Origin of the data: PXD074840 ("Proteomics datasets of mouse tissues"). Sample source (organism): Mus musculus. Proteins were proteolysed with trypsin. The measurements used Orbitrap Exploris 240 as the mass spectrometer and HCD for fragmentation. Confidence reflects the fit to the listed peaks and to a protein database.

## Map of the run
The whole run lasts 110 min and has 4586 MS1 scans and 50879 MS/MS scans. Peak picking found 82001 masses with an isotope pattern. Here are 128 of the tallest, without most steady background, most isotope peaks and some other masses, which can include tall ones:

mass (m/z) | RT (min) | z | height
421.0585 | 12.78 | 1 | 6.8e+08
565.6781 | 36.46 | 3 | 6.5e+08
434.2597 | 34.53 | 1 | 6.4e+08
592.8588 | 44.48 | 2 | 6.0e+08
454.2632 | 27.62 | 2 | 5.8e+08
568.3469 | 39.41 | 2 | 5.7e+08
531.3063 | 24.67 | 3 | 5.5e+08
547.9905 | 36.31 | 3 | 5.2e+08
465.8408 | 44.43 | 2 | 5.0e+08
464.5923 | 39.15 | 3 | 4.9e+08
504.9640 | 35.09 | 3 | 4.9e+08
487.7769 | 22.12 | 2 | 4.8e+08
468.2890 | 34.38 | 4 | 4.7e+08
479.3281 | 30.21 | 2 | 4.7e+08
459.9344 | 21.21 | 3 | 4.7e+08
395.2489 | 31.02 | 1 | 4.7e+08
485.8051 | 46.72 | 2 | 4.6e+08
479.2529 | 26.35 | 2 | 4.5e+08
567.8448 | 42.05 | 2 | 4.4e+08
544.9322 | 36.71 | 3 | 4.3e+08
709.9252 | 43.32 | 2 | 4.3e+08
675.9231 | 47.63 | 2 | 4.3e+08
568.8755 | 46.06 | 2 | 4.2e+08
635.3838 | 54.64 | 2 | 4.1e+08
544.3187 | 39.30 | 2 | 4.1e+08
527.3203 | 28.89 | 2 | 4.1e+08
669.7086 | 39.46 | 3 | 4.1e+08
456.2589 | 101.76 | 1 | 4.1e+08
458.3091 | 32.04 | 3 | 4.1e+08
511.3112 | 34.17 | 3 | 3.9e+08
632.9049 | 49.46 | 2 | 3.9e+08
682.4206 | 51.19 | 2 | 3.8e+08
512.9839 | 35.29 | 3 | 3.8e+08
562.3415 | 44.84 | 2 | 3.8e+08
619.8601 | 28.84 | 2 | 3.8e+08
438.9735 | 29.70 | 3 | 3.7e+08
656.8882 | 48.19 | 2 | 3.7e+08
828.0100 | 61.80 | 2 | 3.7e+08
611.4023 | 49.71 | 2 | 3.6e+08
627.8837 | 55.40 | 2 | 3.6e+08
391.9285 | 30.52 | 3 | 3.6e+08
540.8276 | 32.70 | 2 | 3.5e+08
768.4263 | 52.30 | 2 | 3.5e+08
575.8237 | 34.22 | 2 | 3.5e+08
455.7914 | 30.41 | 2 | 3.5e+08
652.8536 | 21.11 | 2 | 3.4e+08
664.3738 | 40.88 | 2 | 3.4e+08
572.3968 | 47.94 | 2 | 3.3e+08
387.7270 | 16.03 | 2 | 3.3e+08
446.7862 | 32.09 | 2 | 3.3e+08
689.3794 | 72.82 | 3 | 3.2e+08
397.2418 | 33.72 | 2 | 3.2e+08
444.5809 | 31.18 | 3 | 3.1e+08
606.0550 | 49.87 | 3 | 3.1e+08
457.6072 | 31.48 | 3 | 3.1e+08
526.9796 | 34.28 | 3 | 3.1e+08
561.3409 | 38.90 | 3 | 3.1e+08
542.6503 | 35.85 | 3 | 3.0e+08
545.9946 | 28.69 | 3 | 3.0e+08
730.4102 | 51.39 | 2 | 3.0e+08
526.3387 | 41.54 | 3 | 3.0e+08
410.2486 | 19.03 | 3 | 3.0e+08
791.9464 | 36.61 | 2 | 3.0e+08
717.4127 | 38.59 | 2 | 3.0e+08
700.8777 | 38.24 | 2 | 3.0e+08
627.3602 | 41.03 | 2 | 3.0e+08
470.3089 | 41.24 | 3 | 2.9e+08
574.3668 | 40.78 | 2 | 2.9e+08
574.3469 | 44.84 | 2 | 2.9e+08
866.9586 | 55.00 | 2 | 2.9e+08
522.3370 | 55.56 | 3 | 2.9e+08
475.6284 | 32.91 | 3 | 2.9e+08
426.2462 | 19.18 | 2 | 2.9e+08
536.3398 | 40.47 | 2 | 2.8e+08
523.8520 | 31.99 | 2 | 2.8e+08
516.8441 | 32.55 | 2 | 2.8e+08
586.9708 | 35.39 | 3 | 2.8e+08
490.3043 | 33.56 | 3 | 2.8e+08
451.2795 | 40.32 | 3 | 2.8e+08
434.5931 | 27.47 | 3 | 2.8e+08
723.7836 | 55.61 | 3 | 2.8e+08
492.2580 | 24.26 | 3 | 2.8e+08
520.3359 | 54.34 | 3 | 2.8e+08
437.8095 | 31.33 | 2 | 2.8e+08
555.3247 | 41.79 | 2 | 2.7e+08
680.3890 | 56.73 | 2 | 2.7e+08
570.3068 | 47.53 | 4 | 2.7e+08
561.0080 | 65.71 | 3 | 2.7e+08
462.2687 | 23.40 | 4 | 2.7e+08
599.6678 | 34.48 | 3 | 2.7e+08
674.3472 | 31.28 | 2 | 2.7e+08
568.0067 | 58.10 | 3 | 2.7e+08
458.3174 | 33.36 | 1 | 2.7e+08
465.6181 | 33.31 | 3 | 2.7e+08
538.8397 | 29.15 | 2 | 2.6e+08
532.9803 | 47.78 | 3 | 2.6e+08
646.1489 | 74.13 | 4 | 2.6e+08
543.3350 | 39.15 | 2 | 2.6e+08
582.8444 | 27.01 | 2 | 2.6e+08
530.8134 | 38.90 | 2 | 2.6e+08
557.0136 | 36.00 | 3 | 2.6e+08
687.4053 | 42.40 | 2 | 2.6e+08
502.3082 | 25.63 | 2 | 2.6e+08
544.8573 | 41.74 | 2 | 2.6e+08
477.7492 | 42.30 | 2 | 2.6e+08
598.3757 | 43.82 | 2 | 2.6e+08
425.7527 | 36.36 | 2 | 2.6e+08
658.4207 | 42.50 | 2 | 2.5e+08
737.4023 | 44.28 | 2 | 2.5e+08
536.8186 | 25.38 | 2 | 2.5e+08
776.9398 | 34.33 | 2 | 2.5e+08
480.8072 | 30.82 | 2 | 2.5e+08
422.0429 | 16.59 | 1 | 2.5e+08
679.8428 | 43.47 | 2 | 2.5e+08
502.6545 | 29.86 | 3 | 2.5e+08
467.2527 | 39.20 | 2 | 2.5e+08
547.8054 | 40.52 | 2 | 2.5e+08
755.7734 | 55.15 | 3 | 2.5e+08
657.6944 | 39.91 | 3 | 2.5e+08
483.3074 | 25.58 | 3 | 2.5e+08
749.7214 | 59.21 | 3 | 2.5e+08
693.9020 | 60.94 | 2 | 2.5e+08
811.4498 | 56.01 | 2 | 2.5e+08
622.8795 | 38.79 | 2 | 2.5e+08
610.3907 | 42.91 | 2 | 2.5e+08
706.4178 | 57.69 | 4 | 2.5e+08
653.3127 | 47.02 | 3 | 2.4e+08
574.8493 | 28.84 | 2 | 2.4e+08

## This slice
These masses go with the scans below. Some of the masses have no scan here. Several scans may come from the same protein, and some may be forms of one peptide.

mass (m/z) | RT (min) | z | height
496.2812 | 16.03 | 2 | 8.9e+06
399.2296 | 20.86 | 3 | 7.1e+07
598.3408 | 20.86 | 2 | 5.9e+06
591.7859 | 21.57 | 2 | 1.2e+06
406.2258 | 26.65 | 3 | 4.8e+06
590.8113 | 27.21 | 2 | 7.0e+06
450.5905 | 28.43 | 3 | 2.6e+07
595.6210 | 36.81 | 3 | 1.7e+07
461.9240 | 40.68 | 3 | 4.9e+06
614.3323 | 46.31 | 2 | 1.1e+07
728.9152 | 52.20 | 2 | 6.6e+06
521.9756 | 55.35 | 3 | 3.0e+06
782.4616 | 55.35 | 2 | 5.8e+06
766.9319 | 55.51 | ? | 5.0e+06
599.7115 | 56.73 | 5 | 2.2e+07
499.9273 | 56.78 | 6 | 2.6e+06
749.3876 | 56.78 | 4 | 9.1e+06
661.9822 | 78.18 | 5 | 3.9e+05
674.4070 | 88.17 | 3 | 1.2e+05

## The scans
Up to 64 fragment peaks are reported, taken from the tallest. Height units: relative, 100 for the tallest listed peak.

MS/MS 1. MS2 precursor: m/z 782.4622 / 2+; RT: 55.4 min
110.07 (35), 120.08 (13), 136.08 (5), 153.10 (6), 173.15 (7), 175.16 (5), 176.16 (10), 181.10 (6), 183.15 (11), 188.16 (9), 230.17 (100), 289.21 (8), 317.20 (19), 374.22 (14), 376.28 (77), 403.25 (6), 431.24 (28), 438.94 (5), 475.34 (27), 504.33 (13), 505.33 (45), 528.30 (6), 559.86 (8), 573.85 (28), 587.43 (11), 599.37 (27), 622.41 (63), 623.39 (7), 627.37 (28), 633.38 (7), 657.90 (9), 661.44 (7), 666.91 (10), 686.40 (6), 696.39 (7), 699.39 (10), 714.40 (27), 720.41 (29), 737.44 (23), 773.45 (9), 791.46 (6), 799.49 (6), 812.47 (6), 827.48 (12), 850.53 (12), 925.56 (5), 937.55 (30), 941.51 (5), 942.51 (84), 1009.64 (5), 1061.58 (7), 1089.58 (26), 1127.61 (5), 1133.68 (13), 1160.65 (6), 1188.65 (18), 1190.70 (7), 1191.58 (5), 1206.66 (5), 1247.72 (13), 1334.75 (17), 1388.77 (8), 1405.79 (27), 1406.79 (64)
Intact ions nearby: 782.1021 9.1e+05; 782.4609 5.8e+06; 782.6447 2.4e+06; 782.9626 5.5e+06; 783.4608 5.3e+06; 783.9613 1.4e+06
Matched peaks: y1 at 376.28, y2 at 475.34, y3 at 622.41, y4 at 737.44, y5 at 850.53, y6 at 937.55, y8 at 1133.68, y9 at 1190.70, y10 at 1247.72, b1 at 317.20, b2 at 374.22, b3 at 431.24, b4 at 528.30, b5 at 627.37, b6 at 714.40, b7 at 827.48, b8 at 942.51, b9 at 1089.58, b10 at 1188.65, y4-NH3 at 720.41, b6-H2O at 696.39, a1 at 289.21, a3 at 403.25, a5 at 599.37, a6 at 686.40, a7 at 799.49, a9 at 1061.58, a10 at 1160.65, precursor-H2O++ at 773.45, immonium F at 120.08, whole tag at 230.17
Putative IDs:
- (tmt)-SGGPVSLDFVK(tmt) [almost certain]
Protein: Sarcosine dehydrogenase, mitochondrial (Sardh, Q99LB7)

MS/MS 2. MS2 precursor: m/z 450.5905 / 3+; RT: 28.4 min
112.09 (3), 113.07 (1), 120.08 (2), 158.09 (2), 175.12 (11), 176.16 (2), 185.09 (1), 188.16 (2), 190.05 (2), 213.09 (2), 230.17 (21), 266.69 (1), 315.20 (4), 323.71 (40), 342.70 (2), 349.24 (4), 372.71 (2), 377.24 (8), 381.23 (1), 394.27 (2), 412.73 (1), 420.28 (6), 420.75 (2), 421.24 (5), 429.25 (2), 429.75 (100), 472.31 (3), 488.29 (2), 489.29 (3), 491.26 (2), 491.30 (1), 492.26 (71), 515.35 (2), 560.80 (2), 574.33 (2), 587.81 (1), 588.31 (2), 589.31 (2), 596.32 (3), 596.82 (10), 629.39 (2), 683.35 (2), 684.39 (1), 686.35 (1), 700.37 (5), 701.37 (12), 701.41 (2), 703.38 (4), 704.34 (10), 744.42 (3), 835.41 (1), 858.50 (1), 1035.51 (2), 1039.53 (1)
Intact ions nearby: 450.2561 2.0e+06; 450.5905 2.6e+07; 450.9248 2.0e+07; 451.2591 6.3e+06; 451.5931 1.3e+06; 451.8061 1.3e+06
Matched peaks: y1 at 175.12, y2++ at 266.69, y3++ at 323.71, y4++ at 381.23, y5 at 858.50, y5++ at 429.75, b1 at 377.24, b2 at 492.26, b3 at 589.31, b4 at 704.34, y1-NH3 at 158.09, y2-NH3 at 515.35, y3-NH3 at 629.39, y3-NH3++ at 315.20, y4-NH3 at 744.42, y4-NH3++ at 372.71, y5-H2O++ at 420.75, y5-NH3++ at 421.24, a1 at 349.24, int(DP-CO) at 185.09, int(DP) at 213.09, int(NK(tmt)) at 472.31, int(PDNK(tmt)) at 684.39, immonium R-NH3 at 112.09, immonium F at 120.08, whole tag at 230.17
Putative IDs:
- (tmt)-FDPDNK(tmt)R [almost certain]
Protein: Sarcosine dehydrogenase, mitochondrial (Sardh, Q99LB7)

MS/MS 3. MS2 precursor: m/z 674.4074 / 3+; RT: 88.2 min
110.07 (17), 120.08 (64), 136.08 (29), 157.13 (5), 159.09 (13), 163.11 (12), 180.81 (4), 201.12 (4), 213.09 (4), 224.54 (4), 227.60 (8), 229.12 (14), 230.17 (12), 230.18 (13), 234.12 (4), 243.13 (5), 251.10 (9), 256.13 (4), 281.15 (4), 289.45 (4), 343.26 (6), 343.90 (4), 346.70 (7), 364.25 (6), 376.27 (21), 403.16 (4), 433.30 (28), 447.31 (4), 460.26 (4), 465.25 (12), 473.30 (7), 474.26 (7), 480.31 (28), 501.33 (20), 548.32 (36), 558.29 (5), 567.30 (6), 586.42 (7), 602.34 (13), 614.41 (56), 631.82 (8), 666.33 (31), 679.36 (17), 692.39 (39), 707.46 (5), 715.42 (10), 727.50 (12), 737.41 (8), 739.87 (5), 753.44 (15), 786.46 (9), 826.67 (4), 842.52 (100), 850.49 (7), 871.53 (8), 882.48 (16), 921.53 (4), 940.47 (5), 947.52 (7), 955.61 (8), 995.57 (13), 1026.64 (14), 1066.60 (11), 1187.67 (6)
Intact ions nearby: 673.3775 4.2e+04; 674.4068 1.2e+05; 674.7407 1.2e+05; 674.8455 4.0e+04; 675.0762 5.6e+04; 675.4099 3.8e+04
Matched peaks: y2 at 281.15, y4 at 753.44, y5 at 882.48, y6 at 995.57, y7 at 1066.60, b1 at 343.26, b3 at 501.33, b4 at 614.41, b5 at 727.50, b6 at 842.52, b7 at 955.61, b8 at 1026.64, a4 at 586.42, int(EK(tmt)D) at 602.34, int(LEK(tmt)D) at 715.42, immonium Y at 136.08, whole tag at 230.17
Putative IDs:
- (tmt)-LTGLLDLALEK(tmt)DYV [highly likely]
Protein: Pancreatic alpha-amylase 2a5 (Amy2a5, P00688)

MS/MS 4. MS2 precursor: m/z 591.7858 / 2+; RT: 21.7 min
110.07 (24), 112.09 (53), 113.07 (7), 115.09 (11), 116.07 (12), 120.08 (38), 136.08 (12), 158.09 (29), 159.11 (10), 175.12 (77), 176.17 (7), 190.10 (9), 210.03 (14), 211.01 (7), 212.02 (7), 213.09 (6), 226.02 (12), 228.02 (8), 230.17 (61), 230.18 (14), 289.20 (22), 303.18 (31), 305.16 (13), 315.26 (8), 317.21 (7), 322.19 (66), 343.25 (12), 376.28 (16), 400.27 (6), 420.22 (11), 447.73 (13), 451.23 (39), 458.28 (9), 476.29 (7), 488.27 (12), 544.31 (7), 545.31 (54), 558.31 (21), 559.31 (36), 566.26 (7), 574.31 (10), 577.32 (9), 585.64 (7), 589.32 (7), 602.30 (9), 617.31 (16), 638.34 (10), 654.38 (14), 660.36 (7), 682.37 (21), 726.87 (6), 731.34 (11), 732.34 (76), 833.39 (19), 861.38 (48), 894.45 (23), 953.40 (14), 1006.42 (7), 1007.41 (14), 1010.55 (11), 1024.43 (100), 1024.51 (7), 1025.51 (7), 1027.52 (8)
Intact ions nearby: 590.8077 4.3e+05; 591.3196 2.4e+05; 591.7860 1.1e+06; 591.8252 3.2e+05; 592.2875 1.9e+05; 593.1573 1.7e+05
Matched peaks: y1 at 175.12, y2 at 322.19, y3 at 451.23, y4 at 566.26, b1 at 317.21, b3 at 488.27, b4 at 617.31, b5 at 732.34, b6 at 861.38, y1-NH3 at 158.09, y2-NH3 at 305.16, a4 at 589.32, a6 at 833.39, immonium R-NH3 at 112.09, immonium F at 120.08
Putative IDs:
- (tmt)-SGNEDEFR [almost certain]
Protein: Pancreatic alpha-amylase 2a5 (Amy2a5, P00688) (or a close relative)

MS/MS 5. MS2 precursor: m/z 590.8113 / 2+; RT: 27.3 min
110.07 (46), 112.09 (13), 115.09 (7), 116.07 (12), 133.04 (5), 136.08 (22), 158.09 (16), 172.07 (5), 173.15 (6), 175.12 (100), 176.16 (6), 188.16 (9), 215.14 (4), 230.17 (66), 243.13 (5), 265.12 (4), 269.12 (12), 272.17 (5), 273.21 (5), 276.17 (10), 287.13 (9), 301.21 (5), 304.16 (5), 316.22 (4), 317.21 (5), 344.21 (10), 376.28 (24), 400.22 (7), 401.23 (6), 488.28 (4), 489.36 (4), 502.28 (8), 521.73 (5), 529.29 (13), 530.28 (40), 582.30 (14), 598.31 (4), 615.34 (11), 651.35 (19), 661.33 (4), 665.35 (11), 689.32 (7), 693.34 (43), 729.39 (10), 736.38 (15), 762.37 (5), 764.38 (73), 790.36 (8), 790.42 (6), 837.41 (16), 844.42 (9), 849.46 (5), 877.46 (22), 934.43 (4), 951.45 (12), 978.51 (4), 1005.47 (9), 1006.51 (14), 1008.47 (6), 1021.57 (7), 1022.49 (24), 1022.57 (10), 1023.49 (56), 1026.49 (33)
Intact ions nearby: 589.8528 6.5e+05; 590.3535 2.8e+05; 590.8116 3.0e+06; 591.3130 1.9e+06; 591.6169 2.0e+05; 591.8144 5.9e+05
Matched peaks: y1 at 175.12, y2 at 304.16, y4 at 488.28, y5 at 651.35, y7 at 837.41, b1 at 344.21, b2 at 401.23, b3 at 530.28, b4 at 693.34, b5 at 764.38, b6 at 877.46, b7 at 1006.51, y1-NH3 at 158.09, y2-NH3 at 287.13, y3-NH3 at 400.22, y6-H2O at 762.37, a1 at 316.22, a3 at 502.28, a4 at 665.35, a5 at 736.38, a6 at 849.46, a7 at 978.51, precursor-NH3++ at 582.30, int(LE-CO) at 215.14, int(LE) at 243.13, immonium R-NH3 at 112.09, immonium Y at 136.08, whole tag at 230.17
Putative IDs:
- (tmt)-NGEYALER [almost certain]
Protein: Sarcosine dehydrogenase, mitochondrial (Sardh, Q99LB7)

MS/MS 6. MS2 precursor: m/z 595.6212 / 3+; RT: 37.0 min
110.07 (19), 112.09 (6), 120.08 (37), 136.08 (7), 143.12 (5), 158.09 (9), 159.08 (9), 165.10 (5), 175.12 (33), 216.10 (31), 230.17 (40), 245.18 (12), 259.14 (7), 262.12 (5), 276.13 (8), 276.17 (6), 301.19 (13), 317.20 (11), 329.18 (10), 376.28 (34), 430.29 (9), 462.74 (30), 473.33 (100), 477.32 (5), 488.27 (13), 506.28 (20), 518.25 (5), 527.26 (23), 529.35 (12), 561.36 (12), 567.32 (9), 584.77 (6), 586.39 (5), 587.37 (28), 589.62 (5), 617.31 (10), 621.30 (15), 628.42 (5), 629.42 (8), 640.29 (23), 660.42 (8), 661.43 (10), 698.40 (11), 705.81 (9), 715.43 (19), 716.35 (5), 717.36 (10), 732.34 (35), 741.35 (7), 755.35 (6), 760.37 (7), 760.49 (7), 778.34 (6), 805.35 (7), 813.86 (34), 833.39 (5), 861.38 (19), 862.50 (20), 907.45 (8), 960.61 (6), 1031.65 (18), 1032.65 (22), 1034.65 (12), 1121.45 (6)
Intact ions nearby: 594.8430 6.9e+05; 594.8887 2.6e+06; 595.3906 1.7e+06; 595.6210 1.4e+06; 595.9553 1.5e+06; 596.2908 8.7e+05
Compared with scan 4, the neutral mass is about 602.28 Da heavier. Recurring here: that scan's b1, b3, b4, b5, b6 and y1.
Matched peaks: y1 at 175.12, y2 at 276.17, y4 at 506.28, y5 at 621.30, y7++ at 462.74, y8++ at 527.26, y9++ at 584.77, b1 at 317.20, b3 at 488.27, b4 at 617.31, b5 at 732.34, b6 at 861.38, b9++ at 640.29, b10++ at 705.81, b11++ at 755.35, y1-NH3 at 158.09, y2-NH3 at 259.14, y6-NH3 at 760.37, y7-NH3 at 907.45, y8-H2O++ at 518.25, a6 at 833.39, precursor-H2O+++ at 589.62, immonium R-NH3 at 112.09, immonium F at 120.08, whole tag at 230.17
Putative IDs:
- (tmt)-SGNEDEFRDMVTR [almost certain]
Protein: Pancreatic alpha-amylase 2a5 (Amy2a5, P00688)
Probably mixed in: (tmt)-SLVVGQK(tmt), charge 2, m/z 594.89; its peaks: y1 at 376.28, b2 at 430.29, b3 at 529.35, y3 at 561.36, b4 at 628.42, y4 at 660.42

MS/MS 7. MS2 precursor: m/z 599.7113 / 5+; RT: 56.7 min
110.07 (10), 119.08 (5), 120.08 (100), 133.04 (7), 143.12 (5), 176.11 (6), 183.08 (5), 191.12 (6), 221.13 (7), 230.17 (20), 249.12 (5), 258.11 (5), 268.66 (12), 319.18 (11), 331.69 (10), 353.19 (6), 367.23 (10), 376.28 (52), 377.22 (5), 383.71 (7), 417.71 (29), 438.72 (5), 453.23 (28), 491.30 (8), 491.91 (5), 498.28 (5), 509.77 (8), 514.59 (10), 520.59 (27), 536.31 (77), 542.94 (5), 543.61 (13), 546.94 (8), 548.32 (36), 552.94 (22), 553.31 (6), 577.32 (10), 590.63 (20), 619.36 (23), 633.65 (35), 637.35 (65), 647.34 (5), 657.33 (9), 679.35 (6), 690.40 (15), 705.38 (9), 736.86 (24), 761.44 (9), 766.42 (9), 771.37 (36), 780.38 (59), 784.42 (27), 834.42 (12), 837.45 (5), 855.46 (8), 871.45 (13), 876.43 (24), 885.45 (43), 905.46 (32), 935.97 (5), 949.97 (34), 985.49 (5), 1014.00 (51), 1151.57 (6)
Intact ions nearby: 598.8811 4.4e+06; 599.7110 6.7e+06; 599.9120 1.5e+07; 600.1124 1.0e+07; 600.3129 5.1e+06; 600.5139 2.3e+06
Matched peaks: y1 at 376.28, y2 at 536.31, y2++ at 268.66, y3 at 637.35, y3++ at 319.18, y4 at 784.42, y5 at 855.46, b1 at 367.23, b2 at 553.31, b5 at 876.43, b5++ at 438.72, b9++ at 679.35, b9+++ at 453.23, b10++ at 736.86, b11++ at 780.38, b11+++ at 520.59, b12+++ at 552.94, b13++ at 885.45, b13+++ at 590.63, b14++ at 949.97, b14+++ at 633.65, b15++ at 985.49, b15+++ at 657.33, b16++ at 1014.00, y4-H2O at 766.42, y4-H2O++ at 383.71, y5-H2O at 837.45, b11-H2O++ at 771.37, int(FT-CO) at 221.13, int(FT) at 249.12, int(EAG) at 258.11, immonium H at 110.07, immonium F at 120.08, immonium C(cam) at 133.04, whole tag at 230.17
Putative IDs:
- (tmt)-HWHADLRPDDSPLEAGLAFTC(cam)K(tmt) [almost certain]
Protein: Sarcosine dehydrogenase, mitochondrial (Sardh, Q99LB7)

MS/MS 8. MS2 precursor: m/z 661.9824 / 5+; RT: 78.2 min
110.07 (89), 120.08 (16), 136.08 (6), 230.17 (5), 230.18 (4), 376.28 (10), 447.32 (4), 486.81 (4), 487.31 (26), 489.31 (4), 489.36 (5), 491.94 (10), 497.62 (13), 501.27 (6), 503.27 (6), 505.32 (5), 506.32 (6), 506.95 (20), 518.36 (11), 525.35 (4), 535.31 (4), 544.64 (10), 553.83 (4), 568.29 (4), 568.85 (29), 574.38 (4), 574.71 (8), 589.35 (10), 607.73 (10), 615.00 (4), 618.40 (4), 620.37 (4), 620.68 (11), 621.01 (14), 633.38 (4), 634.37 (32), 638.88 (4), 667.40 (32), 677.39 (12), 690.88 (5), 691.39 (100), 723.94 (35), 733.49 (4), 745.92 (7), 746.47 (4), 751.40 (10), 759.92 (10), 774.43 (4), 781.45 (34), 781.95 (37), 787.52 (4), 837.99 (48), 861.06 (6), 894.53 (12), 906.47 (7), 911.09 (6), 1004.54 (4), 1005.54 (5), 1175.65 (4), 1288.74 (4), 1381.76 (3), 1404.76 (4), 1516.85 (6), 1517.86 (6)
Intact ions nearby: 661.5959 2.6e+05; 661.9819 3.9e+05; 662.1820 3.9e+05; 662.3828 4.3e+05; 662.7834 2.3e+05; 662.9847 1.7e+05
Matched peaks: y1 at 376.28, y2 at 447.32, y3 at 518.36, y4 at 633.38, y5 at 746.47, y8++ at 553.83, y9++ at 589.35, y10++ at 638.88, y11++ at 667.40, y12++ at 723.94, y13++ at 781.45, y14++ at 837.99, y15++ at 894.53, b5++ at 487.31, b6++ at 568.85, b7++ at 634.37, b8 at 1381.76, b8++ at 691.39, b9++ at 759.92, b9+++ at 506.95, b10+++ at 544.64, b12+++ at 620.68, b14+++ at 677.39, b9-NH3++ at 751.40, immonium H at 110.07, immonium F at 120.08, immonium Y at 136.08, whole tag at 230.17, b12+++ M+1 at 621.01, y13++ M+1 at 781.95
Putative IDs:
- (tmt)-TK(tmt)VADYMNHLIDIGVAGFRLDAAK(tmt) [highly likely]
Protein: Pancreatic alpha-amylase 2a5 (Amy2a5, P00688)

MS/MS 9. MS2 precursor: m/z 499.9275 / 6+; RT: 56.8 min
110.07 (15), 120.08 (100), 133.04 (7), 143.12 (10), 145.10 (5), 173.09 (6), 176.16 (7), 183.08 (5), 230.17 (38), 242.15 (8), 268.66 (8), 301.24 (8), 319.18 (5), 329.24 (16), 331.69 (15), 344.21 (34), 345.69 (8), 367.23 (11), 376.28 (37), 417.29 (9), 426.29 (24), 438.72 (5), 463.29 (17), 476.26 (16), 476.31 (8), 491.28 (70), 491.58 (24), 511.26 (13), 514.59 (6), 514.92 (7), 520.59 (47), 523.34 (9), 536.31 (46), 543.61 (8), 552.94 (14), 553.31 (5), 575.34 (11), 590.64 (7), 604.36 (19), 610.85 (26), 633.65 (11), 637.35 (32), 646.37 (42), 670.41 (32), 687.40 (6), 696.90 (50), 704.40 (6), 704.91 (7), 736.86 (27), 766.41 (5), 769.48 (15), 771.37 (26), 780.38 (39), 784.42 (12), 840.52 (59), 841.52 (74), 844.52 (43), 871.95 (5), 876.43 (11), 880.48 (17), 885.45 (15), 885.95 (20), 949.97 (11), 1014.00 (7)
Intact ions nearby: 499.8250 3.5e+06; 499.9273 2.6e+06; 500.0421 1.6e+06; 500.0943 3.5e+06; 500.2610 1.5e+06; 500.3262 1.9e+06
Same neutral mass as scan 7, in a different charge state and at about the same time. The peaks in common include scan 7's b14+++, b16++, y1, y2, y2++, y3, y3++ and y4.
Matched peaks: y1 at 376.28, y2 at 536.31, y2++ at 268.66, y3 at 637.35, y3++ at 319.18, y4 at 784.42, b1 at 367.23, b2 at 553.31, b3++ at 345.69, b5 at 876.43, b5++ at 438.72, b10++ at 736.86, b10+++ at 491.58, b11++ at 780.38, b11+++ at 520.59, b12+++ at 552.94, b13++ at 885.45, b13+++ at 590.64, b14++ at 949.97, b14+++ at 633.65, b16++ at 1014.00, y4-H2O at 766.41, y6-NH3++ at 476.26, b11-H2O++ at 771.37, int(AGL) at 242.15, immonium H at 110.07, immonium F at 120.08, immonium C(cam) at 133.04, whole tag at 230.17, b13++ M+1 at 885.95
Putative IDs:
- (tmt)-HWHADLRPDDSPLEAGLAFTC(cam)K(tmt) [almost certain]
Protein: Sarcosine dehydrogenase, mitochondrial (Sardh, Q99LB7)

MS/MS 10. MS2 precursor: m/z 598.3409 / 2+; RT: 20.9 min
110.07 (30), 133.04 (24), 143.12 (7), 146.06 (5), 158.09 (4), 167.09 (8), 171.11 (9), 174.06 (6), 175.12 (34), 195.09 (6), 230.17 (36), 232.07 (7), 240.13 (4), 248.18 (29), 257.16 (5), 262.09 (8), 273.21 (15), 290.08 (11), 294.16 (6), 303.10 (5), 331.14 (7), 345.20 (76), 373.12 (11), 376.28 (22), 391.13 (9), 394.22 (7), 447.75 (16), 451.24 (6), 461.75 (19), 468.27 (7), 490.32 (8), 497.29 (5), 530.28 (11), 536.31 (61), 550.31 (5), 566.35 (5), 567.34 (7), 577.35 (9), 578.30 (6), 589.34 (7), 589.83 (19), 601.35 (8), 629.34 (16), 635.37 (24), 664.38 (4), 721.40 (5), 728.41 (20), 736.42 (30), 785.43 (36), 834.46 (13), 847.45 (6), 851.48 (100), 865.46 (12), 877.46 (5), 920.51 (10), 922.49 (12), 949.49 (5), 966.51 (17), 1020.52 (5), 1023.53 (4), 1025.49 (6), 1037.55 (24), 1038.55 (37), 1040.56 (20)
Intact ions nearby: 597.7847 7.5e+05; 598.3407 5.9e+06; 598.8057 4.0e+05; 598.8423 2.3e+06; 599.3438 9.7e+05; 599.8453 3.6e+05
Matched peaks: y1 at 175.12, y4 at 468.27, y5 at 567.34, y8 at 851.48, b1 at 345.20, b3 at 530.28, b4 at 629.34, b5 at 728.41, b6 at 785.43, b7 at 922.49, b7++ at 461.75, y1-NH3 at 158.09, y2-NH3 at 257.16, y3-NH3 at 394.22, y4-NH3 at 451.24, y5-NH3 at 550.31, y8-NH3 at 834.46, a4 at 601.35, precursor-H2O++ at 589.34, precursor-NH3++ at 589.83, int(GH-CO) at 167.09, int(GH) at 195.09, int(VGH) at 294.16, immonium H at 110.07, whole tag at 230.17
Putative IDs:
- (tmt)-N(deam)GQVVGHVR [almost certain]
Protein: Sarcosine dehydrogenase, mitochondrial (Sardh, Q99LB7)

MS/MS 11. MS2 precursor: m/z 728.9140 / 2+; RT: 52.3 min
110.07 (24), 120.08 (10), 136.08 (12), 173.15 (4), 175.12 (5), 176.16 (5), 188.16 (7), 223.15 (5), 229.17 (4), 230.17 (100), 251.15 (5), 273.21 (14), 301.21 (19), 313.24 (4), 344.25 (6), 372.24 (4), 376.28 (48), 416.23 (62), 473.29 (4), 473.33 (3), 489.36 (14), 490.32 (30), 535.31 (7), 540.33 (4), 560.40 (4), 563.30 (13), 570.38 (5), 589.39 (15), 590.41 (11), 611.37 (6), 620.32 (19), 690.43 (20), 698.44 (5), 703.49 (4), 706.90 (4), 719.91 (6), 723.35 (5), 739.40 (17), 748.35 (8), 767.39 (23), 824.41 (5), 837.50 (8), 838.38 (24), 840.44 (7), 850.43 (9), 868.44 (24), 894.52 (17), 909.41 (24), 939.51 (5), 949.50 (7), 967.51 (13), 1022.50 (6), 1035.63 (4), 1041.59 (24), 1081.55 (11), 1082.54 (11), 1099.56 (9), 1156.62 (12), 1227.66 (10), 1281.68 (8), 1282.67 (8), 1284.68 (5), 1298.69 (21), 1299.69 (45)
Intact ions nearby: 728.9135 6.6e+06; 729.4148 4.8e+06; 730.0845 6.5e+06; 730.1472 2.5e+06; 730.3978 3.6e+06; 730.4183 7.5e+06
Matched peaks: y1 at 376.28, y2 at 490.32, y3 at 589.39, y4 at 690.43, y5 at 837.50, y6 at 894.52, y7 at 1041.59, y8 at 1156.62, b1 at 301.21, b2 at 416.23, b3 at 563.30, b4 at 620.32, b5 at 767.39, b6 at 868.44, b7 at 967.51, b8 at 1081.55, y2-NH3 at 473.29, b6-H2O at 850.43, b7-H2O at 949.50, a1 at 273.21, a3 at 535.31, a5 at 739.40, a6 at 840.44, a7 at 939.51, precursor-H2O++ at 719.91, immonium F at 120.08, whole tag at 230.17
Putative IDs:
- (tmt)-ADFGFTVNK(tmt) [almost certain]
Protein: Sarcosine dehydrogenase, mitochondrial (Sardh, Q99LB7)
Probably mixed in: (tmt)-NYTDDAIETDDLTIK(tmt), charge 3, m/z 729.05; its peaks: y2 at 489.36, y3 at 590.41, y4 at 703.49, b4 at 723.35, b5 at 838.38, b6 at 909.41, b7 at 1022.50

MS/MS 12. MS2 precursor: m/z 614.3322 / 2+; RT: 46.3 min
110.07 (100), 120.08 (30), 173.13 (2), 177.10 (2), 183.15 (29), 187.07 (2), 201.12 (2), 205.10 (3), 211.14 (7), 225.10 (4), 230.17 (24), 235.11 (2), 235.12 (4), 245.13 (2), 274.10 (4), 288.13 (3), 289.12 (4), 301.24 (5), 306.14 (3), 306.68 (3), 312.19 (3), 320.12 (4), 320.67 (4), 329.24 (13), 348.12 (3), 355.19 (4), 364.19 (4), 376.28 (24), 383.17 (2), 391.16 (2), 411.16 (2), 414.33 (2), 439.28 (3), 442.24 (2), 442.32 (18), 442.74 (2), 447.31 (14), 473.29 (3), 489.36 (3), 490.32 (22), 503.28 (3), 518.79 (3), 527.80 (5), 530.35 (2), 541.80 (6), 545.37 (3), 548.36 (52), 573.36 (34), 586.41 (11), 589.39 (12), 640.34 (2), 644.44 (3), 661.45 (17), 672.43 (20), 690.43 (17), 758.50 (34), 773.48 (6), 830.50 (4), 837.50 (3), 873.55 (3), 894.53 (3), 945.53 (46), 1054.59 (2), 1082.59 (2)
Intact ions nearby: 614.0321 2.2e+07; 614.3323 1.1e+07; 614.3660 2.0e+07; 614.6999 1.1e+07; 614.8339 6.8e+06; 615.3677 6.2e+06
Against scan 11, the neutral mass is about 229.16 Da lighter. Shared peaks include that scan's y1, y2, y3, y4, y5 and y6. Shifted by that mass: that scan's b2 to 187.07, b4 to 391.16.
Matched peaks: y1 at 376.28, y2 at 490.32, y3 at 589.39, y4 at 690.43, y5 at 837.50, y6 at 894.53, b2 at 187.07, b4 at 391.16, y2-NH3 at 473.29, a3 at 306.14, int(DFG) at 320.12, immonium F at 120.08, whole tag at 230.17
Putative IDs:
- ADFGFTVNK(tmt) [almost certain]
Protein: Sarcosine dehydrogenase, mitochondrial (Sardh, Q99LB7)

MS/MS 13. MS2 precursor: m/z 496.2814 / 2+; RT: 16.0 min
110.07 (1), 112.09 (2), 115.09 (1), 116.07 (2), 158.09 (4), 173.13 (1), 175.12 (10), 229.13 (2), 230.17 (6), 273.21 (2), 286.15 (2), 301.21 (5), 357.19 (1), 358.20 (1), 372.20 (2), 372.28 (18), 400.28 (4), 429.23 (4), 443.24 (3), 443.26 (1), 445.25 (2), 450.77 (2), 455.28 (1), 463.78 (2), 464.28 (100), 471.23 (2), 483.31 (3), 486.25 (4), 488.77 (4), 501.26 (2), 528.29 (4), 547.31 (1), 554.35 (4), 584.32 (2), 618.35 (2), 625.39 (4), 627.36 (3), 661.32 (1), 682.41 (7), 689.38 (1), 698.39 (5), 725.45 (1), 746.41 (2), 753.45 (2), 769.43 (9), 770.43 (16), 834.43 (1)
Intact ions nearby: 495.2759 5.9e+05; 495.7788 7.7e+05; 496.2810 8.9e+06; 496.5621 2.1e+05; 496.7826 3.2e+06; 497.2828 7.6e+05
Matched peaks: y1 at 175.12, y5 at 445.25, b1 at 301.21, b2 at 400.28, b3 at 547.31, b4 at 618.35, b5 at 689.38, b6 at 746.41, y1-NH3 at 158.09, y2-NH3 at 229.13, y3-NH3 at 286.15, y4-NH3 at 357.19, y6-CH4SO at 528.29, y7-CH4SO at 627.36, b3-CH4SO at 483.31, b4-CH4SO at 554.35, b5-CH4SO at 625.39, b6-CH4SO at 682.41, b7-CH4SO at 753.45, a1 at 273.21, a2 at 372.28, precursor-CH4SO++ at 464.28, immonium R-NH3 at 112.09, whole tag at 230.17
Putative IDs:
- (tmt)-AVM(ox)AAGAR [almost certain]
Protein: Sarcosine dehydrogenase, mitochondrial (Sardh, Q99LB7)

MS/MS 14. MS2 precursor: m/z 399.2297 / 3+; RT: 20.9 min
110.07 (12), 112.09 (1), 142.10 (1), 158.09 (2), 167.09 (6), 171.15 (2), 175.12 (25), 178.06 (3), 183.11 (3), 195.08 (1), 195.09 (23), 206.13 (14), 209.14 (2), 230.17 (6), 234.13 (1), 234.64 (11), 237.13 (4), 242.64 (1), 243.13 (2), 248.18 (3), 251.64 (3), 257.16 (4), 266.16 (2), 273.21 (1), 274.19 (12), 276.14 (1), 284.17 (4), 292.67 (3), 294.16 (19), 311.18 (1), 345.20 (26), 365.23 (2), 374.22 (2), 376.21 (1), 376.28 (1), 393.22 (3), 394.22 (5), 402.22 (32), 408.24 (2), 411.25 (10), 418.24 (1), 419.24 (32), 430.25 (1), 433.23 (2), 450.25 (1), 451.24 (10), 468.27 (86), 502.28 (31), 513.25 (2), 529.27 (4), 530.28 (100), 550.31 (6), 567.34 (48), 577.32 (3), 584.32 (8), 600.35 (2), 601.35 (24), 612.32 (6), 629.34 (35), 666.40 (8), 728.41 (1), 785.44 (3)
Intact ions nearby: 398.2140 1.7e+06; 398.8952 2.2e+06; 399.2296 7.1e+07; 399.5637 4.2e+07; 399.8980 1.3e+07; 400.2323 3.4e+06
The same neutral mass as scan 10, in a different charge state and at about the same time. Recurring here: that scan's b1, b3, b4, b5, b6, y1, y4 and y5.
Matched peaks: y1 at 175.12, y2 at 274.19, y3 at 411.25, y3++ at 206.13, y4 at 468.27, y4++ at 234.64, y5 at 567.34, y5++ at 284.17, y6 at 666.40, b1 at 345.20, b2 at 402.22, b3 at 530.28, b4 at 629.34, b5 at 728.41, b6 at 785.44, y1-NH3 at 158.09, y2-NH3 at 257.16, y3-NH3 at 394.22, y4-H2O at 450.25, y4-NH3 at 451.24, y5-NH3 at 550.31, b3-NH3 at 513.25, b4-NH3 at 612.32, a2 at 374.22, a3 at 502.28, a4 at 601.35, precursor-H2O+++ at 393.22, int(GH-CO) at 167.09, int(GH) at 195.09, int(HV-CO) at 209.14, int(HV) at 237.13, int(VGH) at 294.16, immonium H at 110.07, immonium R-NH3 at 112.09, whole tag at 230.17
Putative IDs:
- (tmt)-N(deam)GQVVGHVR [almost certain]
Protein: Sarcosine dehydrogenase, mitochondrial (Sardh, Q99LB7)

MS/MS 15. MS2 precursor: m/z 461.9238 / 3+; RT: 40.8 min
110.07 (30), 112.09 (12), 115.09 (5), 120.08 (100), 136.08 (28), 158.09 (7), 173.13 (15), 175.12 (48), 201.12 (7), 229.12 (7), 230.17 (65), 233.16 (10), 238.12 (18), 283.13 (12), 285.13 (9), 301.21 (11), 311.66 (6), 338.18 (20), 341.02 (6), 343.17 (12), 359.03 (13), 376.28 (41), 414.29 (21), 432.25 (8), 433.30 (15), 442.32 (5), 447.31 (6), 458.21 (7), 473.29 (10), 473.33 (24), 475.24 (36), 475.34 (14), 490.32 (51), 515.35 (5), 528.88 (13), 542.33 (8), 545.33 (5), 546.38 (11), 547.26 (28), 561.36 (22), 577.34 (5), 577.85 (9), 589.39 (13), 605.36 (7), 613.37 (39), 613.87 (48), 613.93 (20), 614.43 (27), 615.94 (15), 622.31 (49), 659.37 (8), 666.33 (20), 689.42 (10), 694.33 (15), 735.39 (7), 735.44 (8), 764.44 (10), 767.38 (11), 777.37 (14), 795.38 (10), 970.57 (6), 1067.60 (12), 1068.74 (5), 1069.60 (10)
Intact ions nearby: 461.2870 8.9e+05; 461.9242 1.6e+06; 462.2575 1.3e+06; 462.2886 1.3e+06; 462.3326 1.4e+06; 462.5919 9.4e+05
Compared with scan 11, this peptide measures about 73.06 Da lighter. Recurring here: scan 11's y1, y2 and y3. Shifted by that mass: scan 11's b2 to 343.17 (b3 here), b4 to 547.26 (b5 here), b5 to 694.33 (b6 here), b6 to 795.38 (b7 here).
Matched peaks: y1 at 376.28, y2 at 490.32, y3 at 589.39, b3 at 343.17, b5 at 547.26, b6 at 694.33, b7 at 795.38, y2-NH3 at 473.29, b7-H2O at 777.37, a6 at 666.33, a7 at 767.38, immonium R-NH3 at 112.09, immonium F at 120.08, whole tag at 230.17
Putative IDs:
- RADFGFTVNK(tmt) [almost certain]
Protein: Sarcosine dehydrogenase, mitochondrial (Sardh, Q99LB7)

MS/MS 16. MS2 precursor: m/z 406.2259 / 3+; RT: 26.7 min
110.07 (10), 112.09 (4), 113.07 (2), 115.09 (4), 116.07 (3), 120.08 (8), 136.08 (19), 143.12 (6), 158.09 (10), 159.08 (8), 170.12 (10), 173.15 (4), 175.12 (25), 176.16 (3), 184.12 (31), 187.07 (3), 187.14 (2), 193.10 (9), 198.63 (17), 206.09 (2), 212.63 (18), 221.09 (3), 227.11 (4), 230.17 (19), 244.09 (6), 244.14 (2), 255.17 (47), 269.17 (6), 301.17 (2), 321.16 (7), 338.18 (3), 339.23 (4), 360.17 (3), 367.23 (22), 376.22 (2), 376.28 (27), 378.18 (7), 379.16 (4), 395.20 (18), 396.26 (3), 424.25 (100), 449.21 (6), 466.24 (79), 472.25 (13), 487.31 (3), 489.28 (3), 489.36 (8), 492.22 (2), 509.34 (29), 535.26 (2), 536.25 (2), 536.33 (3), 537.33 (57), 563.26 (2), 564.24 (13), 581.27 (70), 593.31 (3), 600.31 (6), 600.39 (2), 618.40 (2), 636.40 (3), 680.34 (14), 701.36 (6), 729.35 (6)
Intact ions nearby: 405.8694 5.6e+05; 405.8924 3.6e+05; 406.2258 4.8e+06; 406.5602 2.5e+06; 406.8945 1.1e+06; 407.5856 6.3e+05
Matched peaks: y1 at 175.12, y2 at 338.18, y3 at 395.20, y4 at 466.24, y5 at 581.27, y6 at 680.34, b1 at 367.23, b1++ at 184.12, b2 at 424.25, b2++ at 212.63, b3 at 537.33, b3++ at 269.17, b4 at 636.40, b5++ at 376.22, y1-NH3 at 158.09, y2-NH3 at 321.16, y3-NH3 at 378.18, y4-NH3 at 449.21, y5-NH3 at 564.24, a1 at 339.23, a2 at 396.26, a3 at 509.34, int(N(deam)A-CO) at 159.08, int(N(deam)A) at 187.07, int(GY-CO) at 193.10, int(GY) at 221.09, int(N(deam)AG) at 244.09, immonium H at 110.07, immonium R-NH3 at 112.09, immonium Y at 136.08, whole tag at 230.17
Putative IDs:
- (tmt)-HGLVN(deam)AGYR [almost certain]
Protein: Sarcosine dehydrogenase, mitochondrial (Sardh, Q99LB7)

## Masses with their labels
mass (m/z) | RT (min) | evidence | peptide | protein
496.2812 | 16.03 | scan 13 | (tmt)-AVM(ox)AAGAR | Sardh
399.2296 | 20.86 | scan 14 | (tmt)-N(deam)GQVVGHVR | Sardh
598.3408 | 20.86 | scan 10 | (tmt)-N(deam)GQVVGHVR | Sardh
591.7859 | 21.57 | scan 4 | (tmt)-SGNEDEFR | Amy2a5 (or a close relative)
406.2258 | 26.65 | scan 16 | (tmt)-HGLVN(deam)AGYR | Sardh
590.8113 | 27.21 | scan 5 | (tmt)-NGEYALER | Sardh
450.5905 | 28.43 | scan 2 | (tmt)-FDPDNK(tmt)R | Sardh
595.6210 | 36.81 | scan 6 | (tmt)-SGNEDEFRDMVTR | Amy2a5
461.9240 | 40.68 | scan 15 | RADFGFTVNK(tmt) | Sardh
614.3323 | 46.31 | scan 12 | ADFGFTVNK(tmt) | Sardh
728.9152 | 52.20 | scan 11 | (tmt)-ADFGFTVNK(tmt) | Sardh
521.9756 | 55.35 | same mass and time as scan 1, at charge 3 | (tmt)-SGGPVSLDFVK(tmt) | Sardh
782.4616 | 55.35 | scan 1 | (tmt)-SGGPVSLDFVK(tmt) | Sardh
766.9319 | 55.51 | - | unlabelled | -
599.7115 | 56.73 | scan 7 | (tmt)-HWHADLRPDDSPLEAGLAFTC(cam)K(tmt) | Sardh
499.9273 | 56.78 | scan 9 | (tmt)-HWHADLRPDDSPLEAGLAFTC(cam)K(tmt) | Sardh
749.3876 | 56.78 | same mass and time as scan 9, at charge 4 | (tmt)-HWHADLRPDDSPLEAGLAFTC(cam)K(tmt) | Sardh
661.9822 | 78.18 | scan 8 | (tmt)-TK(tmt)VADYMNHLIDIGVAGFRLDAAK(tmt) | Amy2a5
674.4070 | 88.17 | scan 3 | (tmt)-LTGLLDLALEK(tmt)DYV | Amy2a5

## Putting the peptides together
- Scans 1, 2, 5, 7, 9, 10, 11, 12, 13, 14, 15 and 16: 9 peptides of Sarcosine dehydrogenase, mitochondrial (Sardh, Q99LB7). These scans cover residues 751-767, 780-801, 846-864, 875-893 and 908-914 of its 919 residues.
- Scans 3, 4, 6 and 8: 4 peptides of Pancreatic alpha-amylase 2a5 (Amy2a5, P00688). These scans cover residues 88-100, 174-187 and 189-212 of its 508 residues. 1 of the peptides could also come from a close relative.